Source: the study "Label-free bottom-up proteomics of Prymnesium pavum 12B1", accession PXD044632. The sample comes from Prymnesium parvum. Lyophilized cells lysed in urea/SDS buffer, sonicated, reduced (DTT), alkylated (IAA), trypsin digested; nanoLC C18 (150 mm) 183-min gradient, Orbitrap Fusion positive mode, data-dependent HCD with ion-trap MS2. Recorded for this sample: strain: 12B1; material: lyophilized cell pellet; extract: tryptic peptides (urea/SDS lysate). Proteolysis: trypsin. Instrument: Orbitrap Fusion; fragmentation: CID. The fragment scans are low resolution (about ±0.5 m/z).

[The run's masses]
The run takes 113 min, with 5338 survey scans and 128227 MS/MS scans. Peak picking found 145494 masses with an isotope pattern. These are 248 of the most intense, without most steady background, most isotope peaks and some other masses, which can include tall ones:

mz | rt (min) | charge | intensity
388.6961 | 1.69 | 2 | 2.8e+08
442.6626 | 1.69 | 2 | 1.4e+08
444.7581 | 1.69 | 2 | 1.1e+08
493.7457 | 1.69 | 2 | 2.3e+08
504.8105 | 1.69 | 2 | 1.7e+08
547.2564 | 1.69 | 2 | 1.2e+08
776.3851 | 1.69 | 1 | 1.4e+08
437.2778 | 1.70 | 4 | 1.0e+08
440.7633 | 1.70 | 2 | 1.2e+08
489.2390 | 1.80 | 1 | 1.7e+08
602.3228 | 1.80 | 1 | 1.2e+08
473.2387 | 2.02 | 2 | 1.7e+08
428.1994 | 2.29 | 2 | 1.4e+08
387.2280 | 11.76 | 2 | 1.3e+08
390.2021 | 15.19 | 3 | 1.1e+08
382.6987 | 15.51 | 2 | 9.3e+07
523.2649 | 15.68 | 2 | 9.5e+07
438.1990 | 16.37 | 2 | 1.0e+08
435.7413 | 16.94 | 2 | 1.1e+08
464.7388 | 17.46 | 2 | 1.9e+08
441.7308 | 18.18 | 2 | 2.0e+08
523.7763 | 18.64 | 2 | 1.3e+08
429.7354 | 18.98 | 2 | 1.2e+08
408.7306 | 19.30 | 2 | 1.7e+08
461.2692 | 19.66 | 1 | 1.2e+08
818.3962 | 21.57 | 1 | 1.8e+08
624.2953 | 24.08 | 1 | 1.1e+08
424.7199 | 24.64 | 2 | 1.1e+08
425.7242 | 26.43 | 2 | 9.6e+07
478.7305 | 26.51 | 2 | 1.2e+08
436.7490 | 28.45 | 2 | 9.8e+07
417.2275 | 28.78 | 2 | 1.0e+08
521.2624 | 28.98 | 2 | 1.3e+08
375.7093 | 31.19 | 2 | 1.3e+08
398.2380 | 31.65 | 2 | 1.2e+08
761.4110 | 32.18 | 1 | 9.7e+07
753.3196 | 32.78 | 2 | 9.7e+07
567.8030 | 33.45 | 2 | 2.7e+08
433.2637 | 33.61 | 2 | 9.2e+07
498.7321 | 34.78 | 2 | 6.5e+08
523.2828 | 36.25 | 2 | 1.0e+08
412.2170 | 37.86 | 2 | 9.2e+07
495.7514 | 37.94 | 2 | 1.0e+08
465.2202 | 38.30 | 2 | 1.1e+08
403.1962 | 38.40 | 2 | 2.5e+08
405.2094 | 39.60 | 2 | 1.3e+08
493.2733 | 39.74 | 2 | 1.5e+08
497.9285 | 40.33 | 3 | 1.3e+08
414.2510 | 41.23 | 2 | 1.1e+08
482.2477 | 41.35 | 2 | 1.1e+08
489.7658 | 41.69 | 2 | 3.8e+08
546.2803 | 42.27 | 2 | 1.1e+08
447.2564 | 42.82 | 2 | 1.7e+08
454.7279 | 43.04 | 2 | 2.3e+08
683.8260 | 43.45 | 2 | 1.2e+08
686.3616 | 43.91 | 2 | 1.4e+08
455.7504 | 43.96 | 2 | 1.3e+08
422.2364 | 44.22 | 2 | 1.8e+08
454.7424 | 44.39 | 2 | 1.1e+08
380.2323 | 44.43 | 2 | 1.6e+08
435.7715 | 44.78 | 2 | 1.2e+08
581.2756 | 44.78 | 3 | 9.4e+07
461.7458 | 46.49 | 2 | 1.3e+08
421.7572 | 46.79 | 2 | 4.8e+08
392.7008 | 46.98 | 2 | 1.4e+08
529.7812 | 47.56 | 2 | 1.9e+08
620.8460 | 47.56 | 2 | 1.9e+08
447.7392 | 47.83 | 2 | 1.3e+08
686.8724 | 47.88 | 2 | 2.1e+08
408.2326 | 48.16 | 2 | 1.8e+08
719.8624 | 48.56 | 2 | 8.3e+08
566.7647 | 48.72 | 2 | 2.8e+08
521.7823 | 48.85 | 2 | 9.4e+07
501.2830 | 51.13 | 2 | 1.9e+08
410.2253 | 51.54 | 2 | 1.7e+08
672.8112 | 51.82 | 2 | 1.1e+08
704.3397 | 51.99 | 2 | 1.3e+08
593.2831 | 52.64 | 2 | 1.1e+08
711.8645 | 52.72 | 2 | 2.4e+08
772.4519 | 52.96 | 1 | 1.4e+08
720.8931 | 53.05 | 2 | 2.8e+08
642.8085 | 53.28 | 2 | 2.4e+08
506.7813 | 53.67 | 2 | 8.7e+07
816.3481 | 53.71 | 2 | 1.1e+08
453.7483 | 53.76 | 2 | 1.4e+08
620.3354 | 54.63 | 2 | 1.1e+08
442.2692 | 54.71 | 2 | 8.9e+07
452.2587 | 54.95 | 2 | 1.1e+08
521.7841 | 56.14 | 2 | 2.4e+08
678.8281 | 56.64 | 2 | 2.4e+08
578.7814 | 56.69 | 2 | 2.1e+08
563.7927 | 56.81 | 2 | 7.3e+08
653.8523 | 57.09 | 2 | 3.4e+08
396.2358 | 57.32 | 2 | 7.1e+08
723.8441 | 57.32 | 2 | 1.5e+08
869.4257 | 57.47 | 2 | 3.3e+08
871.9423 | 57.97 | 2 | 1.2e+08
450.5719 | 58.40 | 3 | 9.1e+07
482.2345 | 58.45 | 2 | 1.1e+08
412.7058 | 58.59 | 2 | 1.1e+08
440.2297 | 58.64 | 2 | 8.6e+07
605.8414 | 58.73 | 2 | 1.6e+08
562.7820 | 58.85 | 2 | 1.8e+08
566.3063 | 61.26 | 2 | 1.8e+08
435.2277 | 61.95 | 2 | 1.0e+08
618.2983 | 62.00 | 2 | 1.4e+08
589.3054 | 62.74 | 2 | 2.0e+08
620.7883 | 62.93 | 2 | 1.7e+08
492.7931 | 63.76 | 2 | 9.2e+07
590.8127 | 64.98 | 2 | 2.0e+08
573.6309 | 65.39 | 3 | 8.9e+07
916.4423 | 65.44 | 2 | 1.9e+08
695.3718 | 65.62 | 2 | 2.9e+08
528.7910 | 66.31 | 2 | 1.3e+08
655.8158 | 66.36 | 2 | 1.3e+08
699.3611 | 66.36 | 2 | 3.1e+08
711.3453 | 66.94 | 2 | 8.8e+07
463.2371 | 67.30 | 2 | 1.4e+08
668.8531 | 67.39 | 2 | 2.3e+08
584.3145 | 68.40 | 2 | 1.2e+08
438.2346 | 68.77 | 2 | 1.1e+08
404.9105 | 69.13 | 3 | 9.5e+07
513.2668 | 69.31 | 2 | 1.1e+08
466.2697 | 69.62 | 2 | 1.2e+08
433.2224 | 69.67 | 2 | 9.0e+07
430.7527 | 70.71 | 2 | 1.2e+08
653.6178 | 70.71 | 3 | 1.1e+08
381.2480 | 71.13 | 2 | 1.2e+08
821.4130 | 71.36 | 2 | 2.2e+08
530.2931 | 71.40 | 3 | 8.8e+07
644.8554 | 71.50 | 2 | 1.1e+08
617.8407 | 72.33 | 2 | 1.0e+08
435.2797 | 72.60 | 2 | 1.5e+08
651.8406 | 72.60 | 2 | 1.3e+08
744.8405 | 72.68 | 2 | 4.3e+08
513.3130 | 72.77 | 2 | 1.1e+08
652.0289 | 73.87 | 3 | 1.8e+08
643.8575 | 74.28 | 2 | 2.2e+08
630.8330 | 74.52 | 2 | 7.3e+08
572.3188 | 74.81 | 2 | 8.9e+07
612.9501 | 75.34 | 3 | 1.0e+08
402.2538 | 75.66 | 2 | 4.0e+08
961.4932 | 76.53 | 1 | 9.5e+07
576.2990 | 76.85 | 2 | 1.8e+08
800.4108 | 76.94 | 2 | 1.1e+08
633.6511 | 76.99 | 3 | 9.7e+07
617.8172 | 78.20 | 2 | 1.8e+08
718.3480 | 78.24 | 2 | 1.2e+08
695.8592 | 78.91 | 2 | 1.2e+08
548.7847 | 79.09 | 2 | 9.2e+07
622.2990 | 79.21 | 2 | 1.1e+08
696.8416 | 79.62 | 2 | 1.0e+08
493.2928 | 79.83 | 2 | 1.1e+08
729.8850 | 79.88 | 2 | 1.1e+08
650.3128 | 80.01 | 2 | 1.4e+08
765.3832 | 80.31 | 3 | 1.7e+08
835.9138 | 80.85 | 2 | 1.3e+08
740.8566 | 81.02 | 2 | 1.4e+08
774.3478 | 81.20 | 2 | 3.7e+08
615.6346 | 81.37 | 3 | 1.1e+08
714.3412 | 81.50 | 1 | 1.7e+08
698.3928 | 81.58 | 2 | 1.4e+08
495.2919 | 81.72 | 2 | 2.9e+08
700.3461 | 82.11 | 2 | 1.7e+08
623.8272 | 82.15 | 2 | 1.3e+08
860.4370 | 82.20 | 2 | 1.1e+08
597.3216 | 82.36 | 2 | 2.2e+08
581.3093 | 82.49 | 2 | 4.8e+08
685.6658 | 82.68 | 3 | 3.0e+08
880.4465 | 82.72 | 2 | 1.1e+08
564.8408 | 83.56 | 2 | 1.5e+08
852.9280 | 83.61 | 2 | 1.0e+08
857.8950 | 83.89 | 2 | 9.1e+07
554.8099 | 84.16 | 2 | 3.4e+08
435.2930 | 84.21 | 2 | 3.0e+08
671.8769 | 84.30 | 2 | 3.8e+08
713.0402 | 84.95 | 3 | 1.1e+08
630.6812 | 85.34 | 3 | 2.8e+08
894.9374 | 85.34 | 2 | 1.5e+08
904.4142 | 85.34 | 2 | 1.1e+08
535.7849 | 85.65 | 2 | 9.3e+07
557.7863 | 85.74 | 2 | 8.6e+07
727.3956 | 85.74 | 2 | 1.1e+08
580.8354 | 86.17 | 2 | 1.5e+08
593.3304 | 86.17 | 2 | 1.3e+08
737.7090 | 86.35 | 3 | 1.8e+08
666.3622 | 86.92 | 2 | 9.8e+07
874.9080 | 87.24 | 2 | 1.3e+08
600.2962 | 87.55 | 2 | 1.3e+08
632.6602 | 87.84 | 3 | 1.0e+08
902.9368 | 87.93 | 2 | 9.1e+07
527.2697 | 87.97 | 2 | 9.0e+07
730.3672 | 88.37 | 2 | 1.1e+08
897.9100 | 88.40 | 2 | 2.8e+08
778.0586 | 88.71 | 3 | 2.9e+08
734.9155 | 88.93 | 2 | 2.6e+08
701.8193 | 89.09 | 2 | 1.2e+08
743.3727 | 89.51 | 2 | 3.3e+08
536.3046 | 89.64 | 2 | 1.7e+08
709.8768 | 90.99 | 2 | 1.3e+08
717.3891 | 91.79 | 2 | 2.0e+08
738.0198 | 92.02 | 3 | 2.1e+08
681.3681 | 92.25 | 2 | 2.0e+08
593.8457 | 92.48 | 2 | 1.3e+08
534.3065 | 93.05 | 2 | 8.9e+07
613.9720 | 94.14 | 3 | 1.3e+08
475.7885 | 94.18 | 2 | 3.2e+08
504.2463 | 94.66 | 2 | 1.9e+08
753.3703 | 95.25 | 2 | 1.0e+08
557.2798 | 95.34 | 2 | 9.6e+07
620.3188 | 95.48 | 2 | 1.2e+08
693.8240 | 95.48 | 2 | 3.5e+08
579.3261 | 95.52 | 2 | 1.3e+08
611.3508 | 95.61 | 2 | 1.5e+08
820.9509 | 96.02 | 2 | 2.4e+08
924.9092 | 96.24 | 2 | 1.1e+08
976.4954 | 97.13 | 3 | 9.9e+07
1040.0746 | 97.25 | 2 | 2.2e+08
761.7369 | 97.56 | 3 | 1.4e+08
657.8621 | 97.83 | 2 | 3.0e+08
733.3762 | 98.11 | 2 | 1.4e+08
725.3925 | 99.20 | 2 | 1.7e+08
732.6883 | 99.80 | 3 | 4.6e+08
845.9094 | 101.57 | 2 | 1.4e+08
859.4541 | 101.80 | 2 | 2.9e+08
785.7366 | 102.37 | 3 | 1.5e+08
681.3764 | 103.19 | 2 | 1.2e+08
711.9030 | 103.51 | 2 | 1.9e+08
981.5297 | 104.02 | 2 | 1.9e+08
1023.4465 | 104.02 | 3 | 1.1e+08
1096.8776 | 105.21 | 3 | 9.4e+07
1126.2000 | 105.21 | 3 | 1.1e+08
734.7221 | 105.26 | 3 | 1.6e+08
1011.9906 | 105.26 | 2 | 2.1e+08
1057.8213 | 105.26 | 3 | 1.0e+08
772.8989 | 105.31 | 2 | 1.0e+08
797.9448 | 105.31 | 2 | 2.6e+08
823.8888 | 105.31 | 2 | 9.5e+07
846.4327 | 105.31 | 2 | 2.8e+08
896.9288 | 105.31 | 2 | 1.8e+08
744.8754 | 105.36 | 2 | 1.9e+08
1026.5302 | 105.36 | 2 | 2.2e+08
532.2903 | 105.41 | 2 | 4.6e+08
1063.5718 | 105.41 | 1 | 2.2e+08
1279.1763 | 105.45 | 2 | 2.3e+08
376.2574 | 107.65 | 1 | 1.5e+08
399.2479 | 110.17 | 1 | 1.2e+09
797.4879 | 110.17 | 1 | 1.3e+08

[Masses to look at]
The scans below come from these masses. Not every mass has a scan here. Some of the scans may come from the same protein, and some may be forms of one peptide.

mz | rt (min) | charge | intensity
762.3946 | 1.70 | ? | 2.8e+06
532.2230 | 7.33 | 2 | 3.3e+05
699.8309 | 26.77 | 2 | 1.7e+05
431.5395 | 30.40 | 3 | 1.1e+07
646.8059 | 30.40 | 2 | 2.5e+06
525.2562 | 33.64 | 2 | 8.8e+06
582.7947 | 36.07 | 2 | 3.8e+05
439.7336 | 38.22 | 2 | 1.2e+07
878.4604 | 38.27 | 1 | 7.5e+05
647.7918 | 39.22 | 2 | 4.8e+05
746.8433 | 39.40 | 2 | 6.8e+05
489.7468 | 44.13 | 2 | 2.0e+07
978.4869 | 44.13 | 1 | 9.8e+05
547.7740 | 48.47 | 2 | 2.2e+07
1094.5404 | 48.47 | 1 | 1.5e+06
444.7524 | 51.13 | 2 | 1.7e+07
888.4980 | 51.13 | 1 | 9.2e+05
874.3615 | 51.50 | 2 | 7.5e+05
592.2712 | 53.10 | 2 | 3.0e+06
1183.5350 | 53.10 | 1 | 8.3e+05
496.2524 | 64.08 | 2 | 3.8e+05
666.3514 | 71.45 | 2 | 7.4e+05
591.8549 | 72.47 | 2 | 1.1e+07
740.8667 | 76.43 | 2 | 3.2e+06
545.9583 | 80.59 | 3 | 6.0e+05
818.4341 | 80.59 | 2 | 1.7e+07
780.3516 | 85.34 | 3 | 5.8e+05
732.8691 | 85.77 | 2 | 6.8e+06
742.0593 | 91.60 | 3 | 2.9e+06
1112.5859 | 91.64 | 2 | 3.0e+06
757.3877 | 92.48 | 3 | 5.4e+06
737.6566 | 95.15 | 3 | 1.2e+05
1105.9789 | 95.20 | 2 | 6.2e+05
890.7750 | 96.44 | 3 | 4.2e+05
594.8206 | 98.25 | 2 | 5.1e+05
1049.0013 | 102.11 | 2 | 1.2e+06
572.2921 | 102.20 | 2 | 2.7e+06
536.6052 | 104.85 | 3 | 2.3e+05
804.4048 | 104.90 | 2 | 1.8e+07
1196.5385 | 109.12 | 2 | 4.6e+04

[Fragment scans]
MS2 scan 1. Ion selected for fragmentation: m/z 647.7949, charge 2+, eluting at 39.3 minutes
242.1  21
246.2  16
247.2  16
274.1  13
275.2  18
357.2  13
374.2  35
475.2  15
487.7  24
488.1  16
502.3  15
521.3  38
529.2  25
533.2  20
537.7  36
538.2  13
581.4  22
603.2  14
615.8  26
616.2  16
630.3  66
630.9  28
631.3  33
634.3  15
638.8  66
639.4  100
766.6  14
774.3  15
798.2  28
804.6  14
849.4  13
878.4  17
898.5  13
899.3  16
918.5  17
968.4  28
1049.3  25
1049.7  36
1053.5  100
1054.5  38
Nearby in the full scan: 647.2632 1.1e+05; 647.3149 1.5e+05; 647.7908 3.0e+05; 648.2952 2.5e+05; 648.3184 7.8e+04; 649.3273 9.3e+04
Candidates, best first:
* LQDC(cam)EQFQAR (very likely)
From: PA domain-containing protein (AB1Y20_007397, A0AB34IUV5)
Annotated peaks:
  242.1 b2+
  246.2 y2+
  357.2 b3+
  374.2 y3+
  521.3 y4+
  638.8 prec-H2O++
  774.3 b6+
  1049.3 b8+
  1053.5 y8+
  1054.5 y8+ 13C

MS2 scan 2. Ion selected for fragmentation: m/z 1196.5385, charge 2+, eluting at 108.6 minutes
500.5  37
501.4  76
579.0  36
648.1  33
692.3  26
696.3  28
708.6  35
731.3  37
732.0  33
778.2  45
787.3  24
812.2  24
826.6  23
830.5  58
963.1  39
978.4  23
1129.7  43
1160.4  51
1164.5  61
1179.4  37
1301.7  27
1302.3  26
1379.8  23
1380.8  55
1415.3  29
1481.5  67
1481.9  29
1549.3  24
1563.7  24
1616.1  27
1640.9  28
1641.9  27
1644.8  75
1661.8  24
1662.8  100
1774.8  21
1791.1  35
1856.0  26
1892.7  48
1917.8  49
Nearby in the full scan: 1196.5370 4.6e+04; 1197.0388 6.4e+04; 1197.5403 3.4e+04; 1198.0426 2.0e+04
Candidates, best first: no reliable match

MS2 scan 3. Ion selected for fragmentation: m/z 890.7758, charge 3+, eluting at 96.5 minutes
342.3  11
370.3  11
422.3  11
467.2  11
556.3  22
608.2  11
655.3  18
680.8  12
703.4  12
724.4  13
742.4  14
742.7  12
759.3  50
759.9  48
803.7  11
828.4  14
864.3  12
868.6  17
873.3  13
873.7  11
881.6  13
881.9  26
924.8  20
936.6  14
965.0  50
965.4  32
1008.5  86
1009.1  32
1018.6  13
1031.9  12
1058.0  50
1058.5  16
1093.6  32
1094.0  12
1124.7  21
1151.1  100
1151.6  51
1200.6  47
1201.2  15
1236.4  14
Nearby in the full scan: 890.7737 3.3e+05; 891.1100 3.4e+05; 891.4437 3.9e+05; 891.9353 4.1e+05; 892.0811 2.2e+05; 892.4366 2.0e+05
Candidates, best first:
* AGAAVDAVSGVIIWGNHSSTQYPDVR (very likely)
From: Malate dehydrogenase (AB1Y20_012876, A0AB34IM00)
Annotated peaks:
  370.3 b5+
  467.2 b6-H2O+
  556.3 b7+
  655.3 b8+
  680.8 y12++
  724.4 b9-H2O+
  742.4 b9+
  759.3 y6-H2O+
  936.6 y16++
  965.0 y17++
  965.4 y8+
  1008.5 y18++
  1058.0 y19++
  1094.0 y20++
  1124.7 b13+
  1151.1 y21++
  1200.6 y22++
  1236.4 y23++

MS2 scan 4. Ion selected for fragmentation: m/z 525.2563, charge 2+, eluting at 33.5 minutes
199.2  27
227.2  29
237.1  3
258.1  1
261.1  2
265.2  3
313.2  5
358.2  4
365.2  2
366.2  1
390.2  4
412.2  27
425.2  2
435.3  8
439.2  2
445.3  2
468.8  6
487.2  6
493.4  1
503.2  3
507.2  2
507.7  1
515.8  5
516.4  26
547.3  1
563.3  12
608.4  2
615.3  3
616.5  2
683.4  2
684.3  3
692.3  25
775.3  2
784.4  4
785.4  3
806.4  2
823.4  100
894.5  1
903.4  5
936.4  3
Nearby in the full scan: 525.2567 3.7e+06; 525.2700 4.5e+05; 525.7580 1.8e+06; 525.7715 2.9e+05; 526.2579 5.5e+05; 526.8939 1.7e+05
Candidates, best first:
* LLMEQC(cam)QK (near certain)
From: Protein kinase domain-containing protein (AB1Y20_011543, A0AB34IJG1)
Annotated peaks:
  199.2 a2+
  227.2 b2+
  358.2 b3+
  412.2 y6++
  435.3 y3+
  468.8 y7++
  487.2 b4+
  516.4 prec-H2O++
  563.3 y4+
  615.3 b5+
  616.5 b5+ 13C
  692.3 y5+
  775.3 b6+
  806.4 y6-NH3+
  823.4 y6+
  903.4 b7+
  936.4 y7+

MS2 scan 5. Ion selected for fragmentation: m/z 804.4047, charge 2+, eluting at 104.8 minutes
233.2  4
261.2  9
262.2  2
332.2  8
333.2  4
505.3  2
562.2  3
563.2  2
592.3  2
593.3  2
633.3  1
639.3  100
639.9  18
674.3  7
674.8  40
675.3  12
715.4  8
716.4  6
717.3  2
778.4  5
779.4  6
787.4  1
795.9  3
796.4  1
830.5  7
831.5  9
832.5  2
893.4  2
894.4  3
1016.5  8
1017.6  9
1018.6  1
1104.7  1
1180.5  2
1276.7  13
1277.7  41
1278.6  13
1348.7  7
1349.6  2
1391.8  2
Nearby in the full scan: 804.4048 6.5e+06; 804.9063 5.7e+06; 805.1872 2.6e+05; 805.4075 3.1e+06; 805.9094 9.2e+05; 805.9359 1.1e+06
Candidates, best first:
* FLAPYWDPISAEAK (very likely)
From: Protein kinase domain-containing protein (AB1Y20_011543, A0AB34IJG1)
Annotated peaks:
  233.2 a2+
  261.2 b2+
  332.2 b3+
  505.3 y5+
  592.3 b5+
  639.3 y11++
  674.8 y12++
  715.4 y7+
  778.4 b6+
  830.5 y8+
  893.4 b7+
  1016.5 y9+
  1276.7 y11+

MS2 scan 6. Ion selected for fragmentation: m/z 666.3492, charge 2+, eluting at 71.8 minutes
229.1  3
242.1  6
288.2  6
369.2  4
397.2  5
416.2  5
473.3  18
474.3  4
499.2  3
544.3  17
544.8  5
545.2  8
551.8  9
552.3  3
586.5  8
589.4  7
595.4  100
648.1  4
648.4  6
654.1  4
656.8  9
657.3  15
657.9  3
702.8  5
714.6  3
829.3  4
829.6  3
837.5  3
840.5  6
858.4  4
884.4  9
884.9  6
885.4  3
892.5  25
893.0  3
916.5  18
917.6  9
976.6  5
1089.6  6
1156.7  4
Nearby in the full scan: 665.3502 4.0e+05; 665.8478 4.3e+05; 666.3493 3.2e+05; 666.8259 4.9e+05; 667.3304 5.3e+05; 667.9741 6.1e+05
Candidates, best first:
* EVSVSDQLGQLR with an M+1 precursor (near certain)
From: PA domain-containing protein (AB1Y20_007397, A0AB34IUV5)
Annotated peaks:
  229.1 b2+
  397.2 b4-H2O+
  416.2 y3+
  473.3 y4+
  551.8 y10++
  586.5 y5+
  589.4 a6+
  656.8 prec-H2O++
  714.6 y6+
  840.5 b8-H2O+
  858.4 b8+
  916.5 y8+
  917.6 y8+ 13C
  1156.7 b11+

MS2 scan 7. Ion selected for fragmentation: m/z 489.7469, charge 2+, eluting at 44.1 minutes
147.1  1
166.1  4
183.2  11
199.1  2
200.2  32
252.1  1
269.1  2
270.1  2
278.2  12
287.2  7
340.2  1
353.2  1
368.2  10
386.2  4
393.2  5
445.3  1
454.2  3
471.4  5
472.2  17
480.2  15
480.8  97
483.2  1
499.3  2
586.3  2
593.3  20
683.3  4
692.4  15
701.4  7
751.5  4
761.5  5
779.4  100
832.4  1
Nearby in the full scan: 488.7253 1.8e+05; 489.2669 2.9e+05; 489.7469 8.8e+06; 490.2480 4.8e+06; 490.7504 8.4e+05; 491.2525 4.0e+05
Candidates, best first:
* AQSVLSDMK (near certain)
From: Stress-response A/B barrel domain-containing protein (AB1Y20_008995, A0AB34JZ42)
Annotated peaks:
  147.1 y1+
  183.2 b2-NH3+
  200.2 b2+
  269.1 b3-H2O+
  278.2 y2+
  287.2 b3+
  368.2 b4-H2O+
  386.2 b4+
  393.2 y3+
  454.2 y8++
  471.4 a5+
  480.2 y4+
  480.8 prec-H2O++
  499.3 b5+
  586.3 b6+
  593.3 y5+
  683.3 b7-H2O+
  692.4 y6+
  701.4 b7+
  761.5 y7-H2O+
  779.4 y7+
  832.4 b8+

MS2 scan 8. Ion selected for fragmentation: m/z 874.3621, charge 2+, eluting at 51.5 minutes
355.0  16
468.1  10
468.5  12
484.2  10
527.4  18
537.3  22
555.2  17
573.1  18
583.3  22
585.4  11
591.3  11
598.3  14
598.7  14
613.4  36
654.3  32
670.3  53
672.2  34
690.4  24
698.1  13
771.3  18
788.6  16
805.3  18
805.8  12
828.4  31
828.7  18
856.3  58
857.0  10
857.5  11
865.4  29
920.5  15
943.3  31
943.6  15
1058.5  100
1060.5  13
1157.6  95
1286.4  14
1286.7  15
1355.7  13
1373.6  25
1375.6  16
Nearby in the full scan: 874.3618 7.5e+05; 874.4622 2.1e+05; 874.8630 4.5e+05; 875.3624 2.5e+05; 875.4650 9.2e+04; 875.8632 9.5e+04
Candidates, best first:
* DGTTSEVDDGTSDLHQA (near certain)
From: Protein kinase domain-containing protein (AB1Y20_011543, A0AB34IJG1)
Annotated peaks:
  355.0 y3+
  468.5 y4+
  573.1 b6-H2O+
  583.3 y5+
  591.3 b6+
  670.3 y6+
  672.2 b7-H2O+
  690.4 b7+
  771.3 y7+
  788.6 y15++
  805.3 b8+
  828.4 y8+
  865.4 prec-H2O++
  920.5 b9+
  943.3 y9+
  1058.5 y10+
  1060.5 b11-H2O+
  1157.6 y11+
  1286.7 y12+
  1355.7 y13-H2O+
  1373.6 y13+
  1375.6 b14-H2O+

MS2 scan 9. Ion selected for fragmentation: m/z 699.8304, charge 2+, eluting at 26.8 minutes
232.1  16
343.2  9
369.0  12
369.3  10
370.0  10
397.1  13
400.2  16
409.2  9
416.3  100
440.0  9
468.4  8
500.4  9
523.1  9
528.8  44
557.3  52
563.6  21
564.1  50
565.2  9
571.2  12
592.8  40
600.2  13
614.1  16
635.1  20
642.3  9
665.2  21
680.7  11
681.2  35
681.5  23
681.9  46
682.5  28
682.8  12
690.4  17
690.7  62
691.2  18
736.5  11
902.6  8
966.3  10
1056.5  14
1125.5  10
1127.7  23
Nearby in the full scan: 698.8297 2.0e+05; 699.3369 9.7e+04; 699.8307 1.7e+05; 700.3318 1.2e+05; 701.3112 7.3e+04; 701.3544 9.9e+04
Candidates, best first:
* DVAGPGPSGQSAAER (near certain)
From: Transcription elongation factor Eaf N-terminal domain-containing protein (AB1Y20_023045, A0AB34JCX4)
Annotated peaks:
  343.2 b4+
  440.0 b5+
  528.8 y11++
  557.3 y12++
  592.8 y13++
  642.3 y14++
  681.2 b8+
  690.7 prec-H2O++
  902.6 y9+
  1056.5 y11+

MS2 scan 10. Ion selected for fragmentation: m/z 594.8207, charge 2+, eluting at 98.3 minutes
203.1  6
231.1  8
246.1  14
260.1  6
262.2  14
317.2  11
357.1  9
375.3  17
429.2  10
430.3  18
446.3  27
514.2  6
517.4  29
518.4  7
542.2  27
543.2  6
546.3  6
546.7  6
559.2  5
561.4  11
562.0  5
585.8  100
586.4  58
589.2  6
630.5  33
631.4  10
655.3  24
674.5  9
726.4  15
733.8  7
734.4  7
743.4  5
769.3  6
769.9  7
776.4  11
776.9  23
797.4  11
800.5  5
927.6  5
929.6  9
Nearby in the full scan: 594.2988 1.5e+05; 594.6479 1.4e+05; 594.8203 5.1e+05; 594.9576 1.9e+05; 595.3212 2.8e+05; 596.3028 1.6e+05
Candidates, best first:
* QMEGLLAALSR (near certain)
From: Adenylate kinase (AB1Y20_020634, A0AB34JXS7)
Annotated peaks:
  260.1 b2+
  262.2 y2+
  375.3 y3+
  429.2 b4-NH3+
  446.3 y4+ or b4+
  517.4 y5+
  518.4 y5+ 13C
  542.2 b5-NH3+
  543.2 b5-NH3+ 13C
  559.2 b5+
  585.8 prec-H2O++
  630.5 y6+
  631.4 y6+ 13C
  655.3 b6-NH3+
  726.4 b7-NH3+
  797.4 b8-NH3+
  800.5 y8+
  927.6 b9+
  929.6 y9+

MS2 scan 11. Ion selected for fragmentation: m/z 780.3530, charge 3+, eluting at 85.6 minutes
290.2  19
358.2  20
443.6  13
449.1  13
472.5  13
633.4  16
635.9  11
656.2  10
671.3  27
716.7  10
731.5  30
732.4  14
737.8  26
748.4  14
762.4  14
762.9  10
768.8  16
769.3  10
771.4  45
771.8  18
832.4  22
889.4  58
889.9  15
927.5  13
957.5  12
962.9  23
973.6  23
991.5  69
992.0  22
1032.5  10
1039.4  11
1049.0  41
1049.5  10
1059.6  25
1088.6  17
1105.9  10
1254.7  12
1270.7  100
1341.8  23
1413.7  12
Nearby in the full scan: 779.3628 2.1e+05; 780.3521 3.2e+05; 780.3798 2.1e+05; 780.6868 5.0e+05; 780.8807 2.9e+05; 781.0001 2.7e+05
Candidates, best first:
* GANDGFNDFEASFAPSPPQDKK (very likely)
From: Arf-GAP domain-containing protein (AB1Y20_006261, A0AB34J5G3)
Annotated peaks:
  358.2 b4+
  449.1 y8++
  737.8 y20+++
  832.4 y15++
  889.4 y16++
  962.9 y17++
  991.5 y18++
  1039.4 a10+
  1049.0 y19++
  1105.9 y20++
  1254.7 y12-H2O+

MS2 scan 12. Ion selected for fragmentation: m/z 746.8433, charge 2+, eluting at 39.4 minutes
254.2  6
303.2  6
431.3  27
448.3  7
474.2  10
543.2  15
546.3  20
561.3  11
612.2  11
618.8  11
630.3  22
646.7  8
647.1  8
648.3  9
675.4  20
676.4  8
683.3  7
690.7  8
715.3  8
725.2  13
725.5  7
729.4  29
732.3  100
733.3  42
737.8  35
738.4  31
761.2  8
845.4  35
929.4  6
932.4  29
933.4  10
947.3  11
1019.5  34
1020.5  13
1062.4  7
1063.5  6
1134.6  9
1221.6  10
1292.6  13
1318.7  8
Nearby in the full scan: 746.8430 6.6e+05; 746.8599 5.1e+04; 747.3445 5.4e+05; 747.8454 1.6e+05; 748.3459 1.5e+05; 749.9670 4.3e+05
Candidates, best first:
* ISASDSSLGEDGAQR (near certain)
From: Adenylate kinase (AB1Y20_020634, A0AB34JXS7)
Annotated peaks:
  254.2 b3-H2O+
  303.2 y2+
  431.3 y4+
  474.2 b5+
  543.2 b6-H2O+
  546.3 y5+
  561.3 b6+
  630.3 b7-H2O+
  646.7 y13++
  648.3 b7+
  675.4 y6+
  676.4 y6+ 13C
  690.7 y14++
  715.3 y7-NH3+
  732.3 y7+
  733.3 y7+ 13C
  737.8 prec-H2O++
  845.4 y8+
  929.4 b10-H2O+
  932.4 y9+
  933.4 y9+ 13C
  947.3 b10+
  1019.5 y10+
  1020.5 y10+ 13C
  1062.4 b11+
  1134.6 y11+
  1221.6 y12+
  1292.6 y13+
  1318.7 b14+

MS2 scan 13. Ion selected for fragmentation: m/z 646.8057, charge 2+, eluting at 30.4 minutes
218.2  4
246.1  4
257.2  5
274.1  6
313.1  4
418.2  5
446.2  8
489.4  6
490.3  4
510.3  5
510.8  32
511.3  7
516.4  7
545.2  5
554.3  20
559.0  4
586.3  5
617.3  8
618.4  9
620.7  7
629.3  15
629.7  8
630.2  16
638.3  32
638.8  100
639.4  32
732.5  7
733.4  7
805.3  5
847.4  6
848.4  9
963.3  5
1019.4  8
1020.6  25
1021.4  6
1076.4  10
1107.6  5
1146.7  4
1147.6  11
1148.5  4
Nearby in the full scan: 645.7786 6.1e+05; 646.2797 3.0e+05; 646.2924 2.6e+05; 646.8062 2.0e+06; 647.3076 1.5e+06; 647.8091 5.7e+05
Candidates, best first:
* WSGDDDKASLAK (near certain)
From: Stress-response A/B barrel domain-containing protein (AB1Y20_008995, A0AB34JZ42)
Annotated peaks:
  218.2 y2+
  246.1 a2+
  274.1 b2+
  446.2 b4+
  489.4 y5+
  510.3 y10++
  617.3 y6+
  732.5 y7+
  1019.4 y10+
  1146.7 b11+

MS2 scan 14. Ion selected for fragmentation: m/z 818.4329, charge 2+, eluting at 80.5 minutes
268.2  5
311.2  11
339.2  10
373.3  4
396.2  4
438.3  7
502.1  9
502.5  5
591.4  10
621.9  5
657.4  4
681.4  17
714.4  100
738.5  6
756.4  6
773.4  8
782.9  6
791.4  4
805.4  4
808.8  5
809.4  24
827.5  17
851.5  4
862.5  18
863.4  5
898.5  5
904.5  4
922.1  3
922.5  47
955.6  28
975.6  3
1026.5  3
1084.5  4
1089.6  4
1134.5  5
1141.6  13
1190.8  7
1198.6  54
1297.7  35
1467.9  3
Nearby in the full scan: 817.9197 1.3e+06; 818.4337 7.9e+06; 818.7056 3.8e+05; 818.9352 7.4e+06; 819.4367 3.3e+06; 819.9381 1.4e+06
Candidates, best first:
* APGIVGGEGAIPDEVVR (near certain)
From: Protein kinase domain-containing protein (AB1Y20_011543, A0AB34IJG1)
Annotated peaks:
  311.2 a4+
  339.2 b4+
  373.3 y3+
  438.3 b5+
  502.5 y4+
  681.4 b8+
  714.4 y6+
  738.5 b9+
  782.9 y16++
  791.4 b10-H2O+
  809.4 b10+
  827.5 y7+
  898.5 y8+
  904.5 b11-H2O+
  922.5 b11+
  955.6 y9+
  1134.5 b13+
  1141.6 y11+
  1198.6 y12+
  1297.7 y13+
  1467.9 y15+

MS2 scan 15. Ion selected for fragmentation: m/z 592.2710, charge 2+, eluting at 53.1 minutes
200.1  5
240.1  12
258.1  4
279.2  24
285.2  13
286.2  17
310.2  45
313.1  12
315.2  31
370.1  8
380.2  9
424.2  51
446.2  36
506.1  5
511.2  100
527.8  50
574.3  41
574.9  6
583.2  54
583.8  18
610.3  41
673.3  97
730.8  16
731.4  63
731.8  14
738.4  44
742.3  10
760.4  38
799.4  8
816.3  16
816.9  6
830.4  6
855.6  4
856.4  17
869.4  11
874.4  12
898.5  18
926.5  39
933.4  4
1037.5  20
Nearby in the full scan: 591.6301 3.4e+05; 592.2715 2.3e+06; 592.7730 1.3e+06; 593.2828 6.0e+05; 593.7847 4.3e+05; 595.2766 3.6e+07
Candidates, best first:
* (ac)-SQGMQVSNYK (near certain)
From: Arf-GAP domain-containing protein (AB1Y20_006261, A0AB34J5G3)
Annotated peaks:
  240.1 b2-H2O+
  258.1 b2+
  310.2 y2+
  315.2 b3+
  370.1 y6++
  424.2 y3+
  446.2 b4+
  511.2 y4+
  527.8 y9++
  574.3 b5+
  583.2 prec-H2O++
  610.3 y5+
  673.3 b6+
  738.4 y6+
  742.3 b7-H2O+
  760.4 b7+
  856.4 b8-H2O+
  869.4 y7+
  874.4 b8+
  926.5 y8+
  1037.5 b9+ or y9-NH3+

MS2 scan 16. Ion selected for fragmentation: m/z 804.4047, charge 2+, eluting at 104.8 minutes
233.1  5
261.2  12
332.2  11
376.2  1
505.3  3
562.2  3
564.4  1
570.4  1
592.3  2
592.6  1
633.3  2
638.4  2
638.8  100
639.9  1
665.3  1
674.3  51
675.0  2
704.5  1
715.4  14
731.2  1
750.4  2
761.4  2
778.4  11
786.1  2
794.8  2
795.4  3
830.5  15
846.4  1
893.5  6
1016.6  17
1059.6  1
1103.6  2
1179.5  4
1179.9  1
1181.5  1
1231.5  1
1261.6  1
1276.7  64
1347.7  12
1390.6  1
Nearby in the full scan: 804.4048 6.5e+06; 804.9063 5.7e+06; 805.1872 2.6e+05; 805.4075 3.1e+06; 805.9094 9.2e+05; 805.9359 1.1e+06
The same precursor as scan 5 and at about the same time. Shared peaks include scan 5's b6+, b7+, y5+, y7+, y8+, y9+, y11+ and y11++.
Candidates, best first:
* FLAPYWDPISAEAK (near certain)
From: Protein kinase domain-containing protein (AB1Y20_011543, A0AB34IJG1)
Annotated peaks:
  233.1 a2+
  261.2 b2+
  332.2 b3+
  505.3 y5+
  592.3 b5+
  638.8 y11++
  674.3 y12++
  715.4 y7+
  778.4 b6+
  795.4 prec-H2O++
  830.5 y8+
  893.5 b7+
  1016.6 y9+
  1103.6 b9+
  1179.5 y10+
  1261.6 b11+
  1276.7 y11+
  1347.7 y12+
  1390.6 b12+

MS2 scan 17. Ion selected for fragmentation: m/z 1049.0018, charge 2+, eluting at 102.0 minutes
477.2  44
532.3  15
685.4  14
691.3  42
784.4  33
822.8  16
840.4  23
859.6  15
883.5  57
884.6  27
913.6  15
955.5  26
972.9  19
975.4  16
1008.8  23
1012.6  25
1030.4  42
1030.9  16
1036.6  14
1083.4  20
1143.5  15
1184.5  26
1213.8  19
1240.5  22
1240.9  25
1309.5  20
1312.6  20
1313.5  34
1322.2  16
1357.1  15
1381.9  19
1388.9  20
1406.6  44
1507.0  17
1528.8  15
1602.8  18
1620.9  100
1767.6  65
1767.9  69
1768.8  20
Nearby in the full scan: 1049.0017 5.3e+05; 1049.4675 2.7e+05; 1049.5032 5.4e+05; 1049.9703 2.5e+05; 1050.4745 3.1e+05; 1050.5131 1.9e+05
Candidates, best first:
* AIDGISQVETQTYTLM(ox)PVD (very likely)
From: Stress-response A/B barrel domain-containing protein (AB1Y20_008995, A0AB34JZ42)
Annotated peaks:
  477.2 y4+
  685.4 b7+
  691.3 y6+
  784.4 b8+
  913.6 b9+
  955.5 y8+
  1083.4 y9+
  1184.5 y10+
  1313.5 y11+
  1406.6 b13+
  1602.8 b15-H2O+
  1620.9 b15+
  1767.9 b16+
  1768.8 b16+ 13C

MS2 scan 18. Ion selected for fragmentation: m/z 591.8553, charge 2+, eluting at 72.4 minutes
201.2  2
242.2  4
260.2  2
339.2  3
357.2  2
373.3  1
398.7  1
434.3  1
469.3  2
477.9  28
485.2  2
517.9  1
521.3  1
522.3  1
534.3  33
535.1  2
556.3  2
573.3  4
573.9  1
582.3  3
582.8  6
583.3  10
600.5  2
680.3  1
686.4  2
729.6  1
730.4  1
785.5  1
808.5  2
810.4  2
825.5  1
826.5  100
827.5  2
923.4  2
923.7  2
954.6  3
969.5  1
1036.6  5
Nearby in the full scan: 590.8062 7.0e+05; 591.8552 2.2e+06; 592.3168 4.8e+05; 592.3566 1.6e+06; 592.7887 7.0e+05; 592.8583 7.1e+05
Candidates, best first:
* DLKPENILLK (likely)
* DLKPENILIK (long shot)
Leucine and isoleucine cannot be told apart here.
From: Protein kinase domain-containing protein (AB1Y20_011543, A0AB34IJG1)
Annotated peaks (first sequence):
  242.2 y2-H2O+
  260.2 y2+
  339.2 b3-H2O+
  373.3 y3+
  469.3 y4-NH3+
  477.9 y8++
  534.3 y9++
  582.8 prec-H2O++
  810.4 b7+
  826.5 y7+
  827.5 y7+ 13C
  954.6 y8+
  1036.6 b9+

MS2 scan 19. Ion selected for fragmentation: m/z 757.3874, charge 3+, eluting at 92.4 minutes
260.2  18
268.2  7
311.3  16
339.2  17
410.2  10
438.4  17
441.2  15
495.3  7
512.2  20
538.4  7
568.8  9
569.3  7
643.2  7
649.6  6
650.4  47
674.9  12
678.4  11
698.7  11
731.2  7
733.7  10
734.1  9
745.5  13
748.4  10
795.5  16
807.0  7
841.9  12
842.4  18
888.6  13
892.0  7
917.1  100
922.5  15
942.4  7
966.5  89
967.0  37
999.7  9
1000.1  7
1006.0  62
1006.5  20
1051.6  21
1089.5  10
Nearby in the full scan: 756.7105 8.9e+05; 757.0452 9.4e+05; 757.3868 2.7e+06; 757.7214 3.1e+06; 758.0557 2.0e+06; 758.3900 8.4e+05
Against scan 14, the neutral mass is about 634.29 Da heavier. Recurring here: that scan's b4+, b5+ and b11+.
Candidates, best first:
* APGIVGGEGAIPDEVVRDYDLK (very likely)
From: Protein kinase domain-containing protein (AB1Y20_011543, A0AB34IJG1)
Annotated peaks:
  260.2 y2+
  311.3 a4+
  339.2 b4+
  410.2 a5+
  438.4 b5+
  495.3 b6+
  538.4 y4+
  568.8 y9++
  674.9 y11++
  734.1 y21+++
  795.5 y14++
  888.6 y16++
  917.1 y17++
  922.5 b11+
  966.5 y18++
  1006.0 b20++
  1051.6 y20++

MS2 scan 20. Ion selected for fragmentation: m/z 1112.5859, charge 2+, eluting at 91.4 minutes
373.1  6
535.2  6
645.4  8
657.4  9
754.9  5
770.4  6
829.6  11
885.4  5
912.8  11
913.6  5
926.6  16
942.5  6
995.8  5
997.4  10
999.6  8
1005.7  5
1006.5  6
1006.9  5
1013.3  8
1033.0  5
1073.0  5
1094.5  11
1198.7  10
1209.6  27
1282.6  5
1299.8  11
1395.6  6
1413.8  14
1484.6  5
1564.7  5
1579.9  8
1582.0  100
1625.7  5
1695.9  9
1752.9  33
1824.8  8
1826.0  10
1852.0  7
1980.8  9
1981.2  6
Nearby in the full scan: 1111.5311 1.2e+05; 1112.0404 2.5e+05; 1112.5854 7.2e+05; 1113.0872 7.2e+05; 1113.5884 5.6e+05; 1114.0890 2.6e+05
Candidates, best first:
* C(cam)LVVGNPANTNAAILASASGVPK (near certain)
From: Malate dehydrogenase (AB1Y20_012876, A0AB34IM00)
Annotated peaks:
  373.1 b3+
  645.4 y7+
  829.6 y9+
  926.6 y20++
  942.5 y10+
  1013.3 y11+
  1033.0 y22++
  1198.7 y13+
  1282.6 b13+
  1299.8 y14+
  1413.8 y15+
  1484.6 y16+
  1564.7 y17-NH3+
  1579.9 b16+
  1582.0 y17+
  1695.9 y18+
  1752.9 y19+
  1824.8 b19+
  1852.0 y20+
  1980.8 b21+

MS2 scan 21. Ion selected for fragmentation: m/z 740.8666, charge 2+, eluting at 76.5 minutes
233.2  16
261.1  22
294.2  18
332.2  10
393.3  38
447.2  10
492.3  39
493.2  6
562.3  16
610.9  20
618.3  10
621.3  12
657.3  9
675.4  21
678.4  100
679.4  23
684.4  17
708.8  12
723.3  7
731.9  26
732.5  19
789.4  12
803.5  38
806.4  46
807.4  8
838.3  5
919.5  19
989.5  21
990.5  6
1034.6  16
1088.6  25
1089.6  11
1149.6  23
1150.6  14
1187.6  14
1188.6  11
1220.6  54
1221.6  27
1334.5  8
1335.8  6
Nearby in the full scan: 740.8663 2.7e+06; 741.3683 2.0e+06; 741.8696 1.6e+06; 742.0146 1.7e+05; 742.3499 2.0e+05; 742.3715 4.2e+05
Candidates, best first:
* IFADDLQGEVVM(ox)K (near certain)
From: Protein kinase domain-containing protein (AB1Y20_011543, A0AB34IJG1)
Annotated peaks:
  233.2 a2+
  261.1 b2+
  294.2 y2+
  332.2 b3+
  393.3 y3+
  447.2 b4+
  492.3 y4+
  493.2 y4+ 13C
  562.3 b5+
  610.9 y11++
  621.3 y5+
  657.3 b6-H2O+
  675.4 b6+
  678.4 y6+
  679.4 y6+ 13C
  684.4 y12++
  731.9 prec-H2O++
  789.4 y7-NH3+
  803.5 b7+
  806.4 y7+
  807.4 y7+ 13C
  919.5 y8+
  989.5 b9+
  990.5 b9+ 13C
  1034.6 y9+
  1088.6 b10+
  1089.6 b10+ 13C
  1149.6 y10+
  1150.6 y10+ 13C
  1187.6 b11+
  1188.6 b11+ 13C
  1220.6 y11+
  1221.6 y11+ 13C

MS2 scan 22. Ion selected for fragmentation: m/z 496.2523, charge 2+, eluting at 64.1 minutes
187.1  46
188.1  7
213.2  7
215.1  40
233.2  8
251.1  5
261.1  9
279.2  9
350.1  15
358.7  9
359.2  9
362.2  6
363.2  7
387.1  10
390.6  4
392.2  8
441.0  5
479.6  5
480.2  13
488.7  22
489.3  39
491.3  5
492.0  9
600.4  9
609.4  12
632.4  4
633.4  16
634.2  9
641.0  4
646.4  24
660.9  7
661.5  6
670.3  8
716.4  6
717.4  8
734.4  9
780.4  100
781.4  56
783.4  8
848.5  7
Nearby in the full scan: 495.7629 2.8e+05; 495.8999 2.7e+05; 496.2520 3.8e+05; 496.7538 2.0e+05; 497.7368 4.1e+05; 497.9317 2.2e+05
Candidates, best first: none found

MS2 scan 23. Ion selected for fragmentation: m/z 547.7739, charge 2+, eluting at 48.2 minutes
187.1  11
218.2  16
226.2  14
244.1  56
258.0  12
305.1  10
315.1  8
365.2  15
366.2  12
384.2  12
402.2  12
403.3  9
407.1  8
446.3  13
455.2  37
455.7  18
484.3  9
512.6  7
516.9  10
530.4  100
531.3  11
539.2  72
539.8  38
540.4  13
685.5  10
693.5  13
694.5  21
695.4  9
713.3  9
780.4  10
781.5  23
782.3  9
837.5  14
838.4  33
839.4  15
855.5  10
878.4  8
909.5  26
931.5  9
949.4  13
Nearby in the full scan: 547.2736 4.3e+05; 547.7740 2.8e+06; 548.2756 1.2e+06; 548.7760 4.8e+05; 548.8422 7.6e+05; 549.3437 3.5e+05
Candidates, best first:
* ADAGSTNLFAK (near certain)
From: Protein kinase domain-containing protein (AB1Y20_011543, A0AB34IJG1)
Annotated peaks:
  187.1 b2+
  218.2 y2+
  258.0 b3+
  315.1 b4+
  365.2 y3+
  384.2 b5-H2O+
  402.2 b5+
  455.2 y9++
  512.6 y10++
  539.2 prec-H2O++
  539.8 prec-NH3++
  693.5 y6+
  713.3 b8-NH3+
  780.4 y7+
  837.5 y8+
  931.5 b10-NH3+

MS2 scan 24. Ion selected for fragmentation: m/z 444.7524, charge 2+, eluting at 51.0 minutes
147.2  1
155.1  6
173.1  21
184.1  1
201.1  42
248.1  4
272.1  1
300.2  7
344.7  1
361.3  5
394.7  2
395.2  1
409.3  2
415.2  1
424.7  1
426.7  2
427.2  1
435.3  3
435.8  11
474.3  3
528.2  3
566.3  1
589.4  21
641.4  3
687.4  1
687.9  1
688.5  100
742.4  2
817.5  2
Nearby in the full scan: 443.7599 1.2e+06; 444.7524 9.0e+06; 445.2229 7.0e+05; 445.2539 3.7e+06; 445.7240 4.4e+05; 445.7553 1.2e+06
Candidates, best first:
* AEVDILTK (near certain)
From: Protein kinase domain-containing protein (AB1Y20_011543, A0AB34IJG1)
Annotated peaks:
  173.1 a2+
  201.1 b2+
  248.1 y2+
  300.2 b3+
  361.3 y3+
  415.2 b4+
  435.8 prec-H2O++
  474.3 y4+
  528.2 b5+
  589.4 y5+
  641.4 b6+
  688.5 y6+
  742.4 b7+

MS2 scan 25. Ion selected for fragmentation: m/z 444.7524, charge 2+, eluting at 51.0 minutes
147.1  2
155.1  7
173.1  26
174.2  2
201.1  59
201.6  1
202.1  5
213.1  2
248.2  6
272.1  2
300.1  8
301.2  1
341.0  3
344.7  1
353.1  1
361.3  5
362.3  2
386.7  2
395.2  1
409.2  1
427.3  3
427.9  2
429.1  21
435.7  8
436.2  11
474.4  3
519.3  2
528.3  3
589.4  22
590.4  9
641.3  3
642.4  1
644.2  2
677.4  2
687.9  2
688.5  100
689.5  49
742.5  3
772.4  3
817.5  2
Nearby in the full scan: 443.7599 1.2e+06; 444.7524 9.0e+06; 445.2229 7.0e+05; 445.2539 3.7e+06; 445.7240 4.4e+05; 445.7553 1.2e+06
Same precursor as scan 24 and at about the same time. Recurring here: scan 24's b5+, b6+, b7+, y2+, y3+, y4+, y5+ and y6+.
Candidates, best first:
* AEVDILTK (near certain)
From: Protein kinase domain-containing protein (AB1Y20_011543, A0AB34IJG1)
Annotated peaks:
  147.1 y1+
  173.1 a2+
  201.1 b2+
  248.2 y2+
  300.1 b3+
  361.3 y3+
  362.3 y3+ 13C
  435.7 prec-H2O++
  474.4 y4+
  528.3 b5+
  589.4 y5+
  590.4 y5+ 13C
  641.3 b6+
  642.4 b6+ 13C
  688.5 y6+
  689.5 y6+ 13C
  742.5 b7+
  817.5 y7+

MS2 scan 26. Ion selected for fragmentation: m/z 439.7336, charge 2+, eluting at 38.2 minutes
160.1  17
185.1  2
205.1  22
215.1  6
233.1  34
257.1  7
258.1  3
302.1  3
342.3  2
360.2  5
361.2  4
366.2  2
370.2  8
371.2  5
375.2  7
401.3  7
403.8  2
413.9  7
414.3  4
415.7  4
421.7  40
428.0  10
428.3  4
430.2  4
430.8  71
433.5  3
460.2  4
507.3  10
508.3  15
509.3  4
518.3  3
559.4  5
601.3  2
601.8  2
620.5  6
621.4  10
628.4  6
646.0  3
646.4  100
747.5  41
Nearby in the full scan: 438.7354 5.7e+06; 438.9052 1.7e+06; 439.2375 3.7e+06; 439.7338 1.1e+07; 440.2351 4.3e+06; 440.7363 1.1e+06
Candidates, best first:
* MTSVEALK (near certain)
From: Protein kinase domain-containing protein (AB1Y20_011543, A0AB34IJG1)
Annotated peaks:
  205.1 a2+
  215.1 b2-H2O+
  233.1 b2+
  302.1 b3-H2O+
  401.3 b4-H2O+
  430.8 prec-H2O++
  460.2 y4+
  559.4 y5+
  601.3 b6-H2O+
  628.4 y6-H2O+
  646.4 y6+
  747.5 y7+

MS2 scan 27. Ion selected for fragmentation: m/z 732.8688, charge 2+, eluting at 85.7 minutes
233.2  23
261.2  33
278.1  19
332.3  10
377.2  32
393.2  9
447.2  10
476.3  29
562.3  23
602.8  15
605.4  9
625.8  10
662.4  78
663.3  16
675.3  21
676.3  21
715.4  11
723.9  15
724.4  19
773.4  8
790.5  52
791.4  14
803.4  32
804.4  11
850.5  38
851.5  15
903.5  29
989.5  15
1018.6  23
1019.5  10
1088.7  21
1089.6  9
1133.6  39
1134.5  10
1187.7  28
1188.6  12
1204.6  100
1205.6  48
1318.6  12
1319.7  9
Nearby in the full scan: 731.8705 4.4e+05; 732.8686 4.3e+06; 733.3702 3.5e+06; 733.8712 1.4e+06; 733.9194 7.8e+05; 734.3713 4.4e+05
Compared with scan 21, the neutral mass is about 16.00 Da lighter. Recurring here: scan 21's b3+, b4+, b5+, b6+, b7+, b9+, b10+ and b11+. Shifted by that mass: that scan's y2+ to 278.1, y3+ to 377.2, y4+ to 476.3, y5+ to 605.4, y6+ to 662.4.
Candidates, best first:
* IFADDLQGEVVMK (near certain)
From: Protein kinase domain-containing protein (AB1Y20_011543, A0AB34IJG1)
Annotated peaks:
  233.2 a2+
  261.2 b2+
  278.1 y2+
  332.3 b3+
  377.2 y3+
  447.2 b4+
  476.3 y4+
  562.3 b5+
  602.8 y11++
  605.4 y5+
  662.4 y6+
  663.3 y6+ 13C
  675.3 b6+
  723.9 prec-H2O++
  773.4 y7-NH3+
  790.5 y7+
  791.4 y7+ 13C
  803.4 b7+
  804.4 b7+ 13C
  903.5 y8+
  989.5 b9+
  1018.6 y9+
  1019.5 y9+ 13C
  1088.7 b10+
  1089.6 b10+ 13C
  1133.6 y10+
  1134.5 y10+ 13C
  1187.7 b11+
  1188.6 b11+ 13C
  1204.6 y11+
  1205.6 y11+ 13C
  1318.6 b12+
  1319.7 b12+ 13C

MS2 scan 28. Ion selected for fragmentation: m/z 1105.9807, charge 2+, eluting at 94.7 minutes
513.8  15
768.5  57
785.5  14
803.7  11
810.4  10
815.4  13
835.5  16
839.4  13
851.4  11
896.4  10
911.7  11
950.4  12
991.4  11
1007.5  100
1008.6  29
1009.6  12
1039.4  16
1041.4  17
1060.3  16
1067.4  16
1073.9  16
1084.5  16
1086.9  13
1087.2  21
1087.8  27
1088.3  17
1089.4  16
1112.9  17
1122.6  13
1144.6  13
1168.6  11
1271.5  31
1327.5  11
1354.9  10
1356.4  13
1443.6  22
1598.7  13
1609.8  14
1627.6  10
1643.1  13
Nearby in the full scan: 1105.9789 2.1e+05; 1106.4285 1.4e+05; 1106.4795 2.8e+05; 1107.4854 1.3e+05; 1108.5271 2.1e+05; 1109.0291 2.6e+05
Candidates, best first:
* GANDGFNDFEASFAPSPPQDK (very likely)
From: Arf-GAP domain-containing protein (AB1Y20_006261, A0AB34J5G3)
Annotated peaks:
  768.5 y7+
  839.4 y8+
  1067.4 b10+
  1144.6 y11+
  1443.6 b14+
  1627.6 b16+

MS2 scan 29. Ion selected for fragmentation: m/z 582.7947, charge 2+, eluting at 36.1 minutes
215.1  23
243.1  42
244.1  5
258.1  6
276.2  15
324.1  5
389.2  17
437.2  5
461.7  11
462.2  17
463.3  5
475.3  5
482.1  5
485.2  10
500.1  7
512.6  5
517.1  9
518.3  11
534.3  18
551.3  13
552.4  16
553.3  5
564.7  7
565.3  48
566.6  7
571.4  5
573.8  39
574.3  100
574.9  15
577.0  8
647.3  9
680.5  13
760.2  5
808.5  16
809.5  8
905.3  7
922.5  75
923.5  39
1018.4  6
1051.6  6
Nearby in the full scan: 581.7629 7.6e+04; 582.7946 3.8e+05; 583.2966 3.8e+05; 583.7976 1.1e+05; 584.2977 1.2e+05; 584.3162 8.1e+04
Candidates, best first:
* IENQQYLEK (near certain)
From: Cilia- and flagella-associated protein 263 (AB1Y20_002439, A0AB34JB37)
Annotated peaks:
  215.1 a2+
  243.1 b2+
  258.1 y2-H2O+
  276.2 y2+
  389.2 y3+
  462.2 y7++
  485.2 b4+
  534.3 y4-H2O+
  552.4 y4+
  553.3 y4+ 13C
  574.3 prec-H2O++
  680.5 y5+
  808.5 y6+
  809.5 y6+ 13C
  922.5 y7+
  923.5 y7+ 13C
  1018.4 b8+
  1051.6 y8+

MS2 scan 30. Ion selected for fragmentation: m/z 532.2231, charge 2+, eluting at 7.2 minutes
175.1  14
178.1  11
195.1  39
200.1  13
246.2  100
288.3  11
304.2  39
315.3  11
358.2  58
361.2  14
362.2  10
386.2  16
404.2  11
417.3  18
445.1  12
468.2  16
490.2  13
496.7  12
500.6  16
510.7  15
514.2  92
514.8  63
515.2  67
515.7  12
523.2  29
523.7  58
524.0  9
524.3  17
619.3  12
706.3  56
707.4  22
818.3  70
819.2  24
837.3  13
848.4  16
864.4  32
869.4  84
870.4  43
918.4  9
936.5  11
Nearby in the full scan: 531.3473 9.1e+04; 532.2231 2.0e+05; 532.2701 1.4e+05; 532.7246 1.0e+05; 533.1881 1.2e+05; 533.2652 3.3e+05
Candidates, best first:
* GHYSEEDAR (near certain)
From: Protein kinase domain-containing protein (AB1Y20_011543, A0AB34IJG1)
Annotated peaks:
  175.1 y1+
  178.1 b2-NH3+
  195.1 b2+
  246.2 y2+
  358.2 b3+
  361.2 y3+
  445.1 b4+
  490.2 y4+
  523.7 prec-H2O++
  619.3 y5+
  706.3 y6+
  707.4 y6+ 13C
  818.3 b7+
  819.2 b7+ 13C
  869.4 y7+
  870.4 y7+ 13C

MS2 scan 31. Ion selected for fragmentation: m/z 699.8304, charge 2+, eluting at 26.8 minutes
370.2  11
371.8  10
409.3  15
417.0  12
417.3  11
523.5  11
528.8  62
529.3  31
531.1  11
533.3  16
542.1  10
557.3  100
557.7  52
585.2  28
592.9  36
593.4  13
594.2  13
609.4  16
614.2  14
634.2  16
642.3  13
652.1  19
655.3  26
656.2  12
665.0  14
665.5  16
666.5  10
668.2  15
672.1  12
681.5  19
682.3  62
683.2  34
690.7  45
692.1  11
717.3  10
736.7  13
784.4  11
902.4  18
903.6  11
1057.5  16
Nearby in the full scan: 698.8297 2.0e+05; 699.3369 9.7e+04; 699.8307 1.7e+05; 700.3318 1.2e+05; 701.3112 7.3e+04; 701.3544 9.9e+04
The same precursor as scan 9 and at about the same time. Shared peaks include that scan's b8+, y9+, y11++, y12++ and y13++.
Candidates, best first:
* DVAGPGPSGQSAAER (near certain)
From: Transcription elongation factor Eaf N-terminal domain-containing protein (AB1Y20_023045, A0AB34JCX4)
Annotated peaks:
  528.8 y11++
  533.3 y5+
  557.3 y12++
  592.9 y13++
  681.5 b8+
  690.7 prec-H2O++
  902.4 y9+
  903.6 y9+ 13C

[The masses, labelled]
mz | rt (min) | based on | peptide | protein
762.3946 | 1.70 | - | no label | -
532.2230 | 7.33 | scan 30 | GHYSEEDAR | Protein kinase domain-containing protein (A0AB34IJG1)
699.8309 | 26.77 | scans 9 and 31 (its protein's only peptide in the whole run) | DVAGPGPSGQSAAER | Transcription elongation factor Eaf N-terminal domain-containing protein (A0AB34JCX4) (rests on one peptide)
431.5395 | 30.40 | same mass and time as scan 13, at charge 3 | WSGDDDKASLAK | Stress-response A/B barrel domain-containing protein (A0AB34JZ42)
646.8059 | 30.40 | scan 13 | WSGDDDKASLAK | Stress-response A/B barrel domain-containing protein (A0AB34JZ42)
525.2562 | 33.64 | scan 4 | LLMEQC(cam)QK | Protein kinase domain-containing protein (A0AB34IJG1)
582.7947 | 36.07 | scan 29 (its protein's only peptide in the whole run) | IENQQYLEK | Cilia- and flagella-associated protein 263 (A0AB34JB37) (rests on one peptide)
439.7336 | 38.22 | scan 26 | MTSVEALK | Protein kinase domain-containing protein (A0AB34IJG1)
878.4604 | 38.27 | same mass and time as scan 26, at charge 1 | MTSVEALK | Protein kinase domain-containing protein (A0AB34IJG1)
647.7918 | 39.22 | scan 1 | LQDC(cam)EQFQAR | PA domain-containing protein (A0AB34IUV5)
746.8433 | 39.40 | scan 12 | ISASDSSLGEDGAQR | Adenylate kinase (A0AB34JXS7)
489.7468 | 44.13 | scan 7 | AQSVLSDMK | Stress-response A/B barrel domain-containing protein (A0AB34JZ42)
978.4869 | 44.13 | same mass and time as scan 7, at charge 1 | AQSVLSDMK | Stress-response A/B barrel domain-containing protein (A0AB34JZ42)
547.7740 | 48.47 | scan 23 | ADAGSTNLFAK | Protein kinase domain-containing protein (A0AB34IJG1)
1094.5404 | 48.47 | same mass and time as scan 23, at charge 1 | ADAGSTNLFAK | Protein kinase domain-containing protein (A0AB34IJG1)
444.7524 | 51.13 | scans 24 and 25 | AEVDILTK | Protein kinase domain-containing protein (A0AB34IJG1)
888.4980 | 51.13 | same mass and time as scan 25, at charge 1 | AEVDILTK | Protein kinase domain-containing protein (A0AB34IJG1)
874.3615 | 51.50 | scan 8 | DGTTSEVDDGTSDLHQA | Protein kinase domain-containing protein (A0AB34IJG1)
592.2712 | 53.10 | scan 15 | (ac)-SQGMQVSNYK | Arf-GAP domain-containing protein (A0AB34J5G3)
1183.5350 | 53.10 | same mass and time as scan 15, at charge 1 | (ac)-SQGMQVSNYK | Arf-GAP domain-containing protein (A0AB34J5G3)
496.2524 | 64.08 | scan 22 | no label | -
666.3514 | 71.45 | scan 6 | EVSVSDQLGQLR with an M+1 precursor | PA domain-containing protein (A0AB34IUV5)
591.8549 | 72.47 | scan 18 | DLKPENILLK (I or L uncertain) | Protein kinase domain-containing protein (A0AB34IJG1)
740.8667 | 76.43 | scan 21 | IFADDLQGEVVM(ox)K | Protein kinase domain-containing protein (A0AB34IJG1)
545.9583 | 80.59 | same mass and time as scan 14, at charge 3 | APGIVGGEGAIPDEVVR | Protein kinase domain-containing protein (A0AB34IJG1)
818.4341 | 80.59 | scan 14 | APGIVGGEGAIPDEVVR | Protein kinase domain-containing protein (A0AB34IJG1)
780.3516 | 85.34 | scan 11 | GANDGFNDFEASFAPSPPQDKK | Arf-GAP domain-containing protein (A0AB34J5G3)
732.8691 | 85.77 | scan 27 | IFADDLQGEVVMK | Protein kinase domain-containing protein (A0AB34IJG1)
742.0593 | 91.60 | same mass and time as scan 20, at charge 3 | C(cam)LVVGNPANTNAAILASASGVPK | Malate dehydrogenase (A0AB34IM00)
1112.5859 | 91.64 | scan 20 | C(cam)LVVGNPANTNAAILASASGVPK | Malate dehydrogenase (A0AB34IM00)
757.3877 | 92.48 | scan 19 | APGIVGGEGAIPDEVVRDYDLK | Protein kinase domain-containing protein (A0AB34IJG1)
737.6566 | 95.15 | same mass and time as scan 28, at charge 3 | GANDGFNDFEASFAPSPPQDK | Arf-GAP domain-containing protein (A0AB34J5G3)
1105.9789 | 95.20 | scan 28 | GANDGFNDFEASFAPSPPQDK | Arf-GAP domain-containing protein (A0AB34J5G3)
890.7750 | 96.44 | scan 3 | AGAAVDAVSGVIIWGNHSSTQYPDVR | Malate dehydrogenase (A0AB34IM00)
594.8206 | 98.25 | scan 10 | QMEGLLAALSR | Adenylate kinase (A0AB34JXS7)
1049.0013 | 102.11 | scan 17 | AIDGISQVETQTYTLM(ox)PVD | Stress-response A/B barrel domain-containing protein (A0AB34JZ42)
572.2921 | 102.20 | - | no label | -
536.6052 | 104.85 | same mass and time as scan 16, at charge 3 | FLAPYWDPISAEAK | Protein kinase domain-containing protein (A0AB34IJG1)
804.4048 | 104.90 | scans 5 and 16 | FLAPYWDPISAEAK | Protein kinase domain-containing protein (A0AB34IJG1)
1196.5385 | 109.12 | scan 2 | no label | -

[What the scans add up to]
- Scans 1 and 6: 2 peptides of PA domain-containing protein (AB1Y20_007397, A0AB34IUV5). These scans cover residues 1377-1386 and 1778-1789 of its 2141 residues.
- Scans 3 and 20: 2 peptides of Malate dehydrogenase (AB1Y20_012876, A0AB34IM00). These scans cover residues 127-149 and 171-196 of its 325 residues.
- Scans 4, 5, 8, 14, 16, 18, 19, 21, 23, 24, 25, 26, 27 and 30: 11 peptides of Protein kinase domain-containing protein (AB1Y20_011543, A0AB34IJG1). These scans cover residues 2-23, 64-71, 110-118, 140-149, 167-179, 240-253, 268-275, 282-292, 297-313 and 422-429 of its 440 residues.
- Scans 7, 13 and 17: 3 peptides of Stress-response A/B barrel domain-containing protein (AB1Y20_008995, A0AB34JZ42). These scans cover residues 56-76 and 130-148 of its 148 residues.
- Scans 10 and 12: 2 peptides of Adenylate kinase (AB1Y20_020634, A0AB34JXS7). These scans cover residues 171-185 and 193-203 of its 434 residues.
- Scans 11, 15 and 28: 3 peptides of Arf-GAP domain-containing protein (AB1Y20_006261, A0AB34J5G3). These scans cover residues 40-49 and 281-302 of its 500 residues.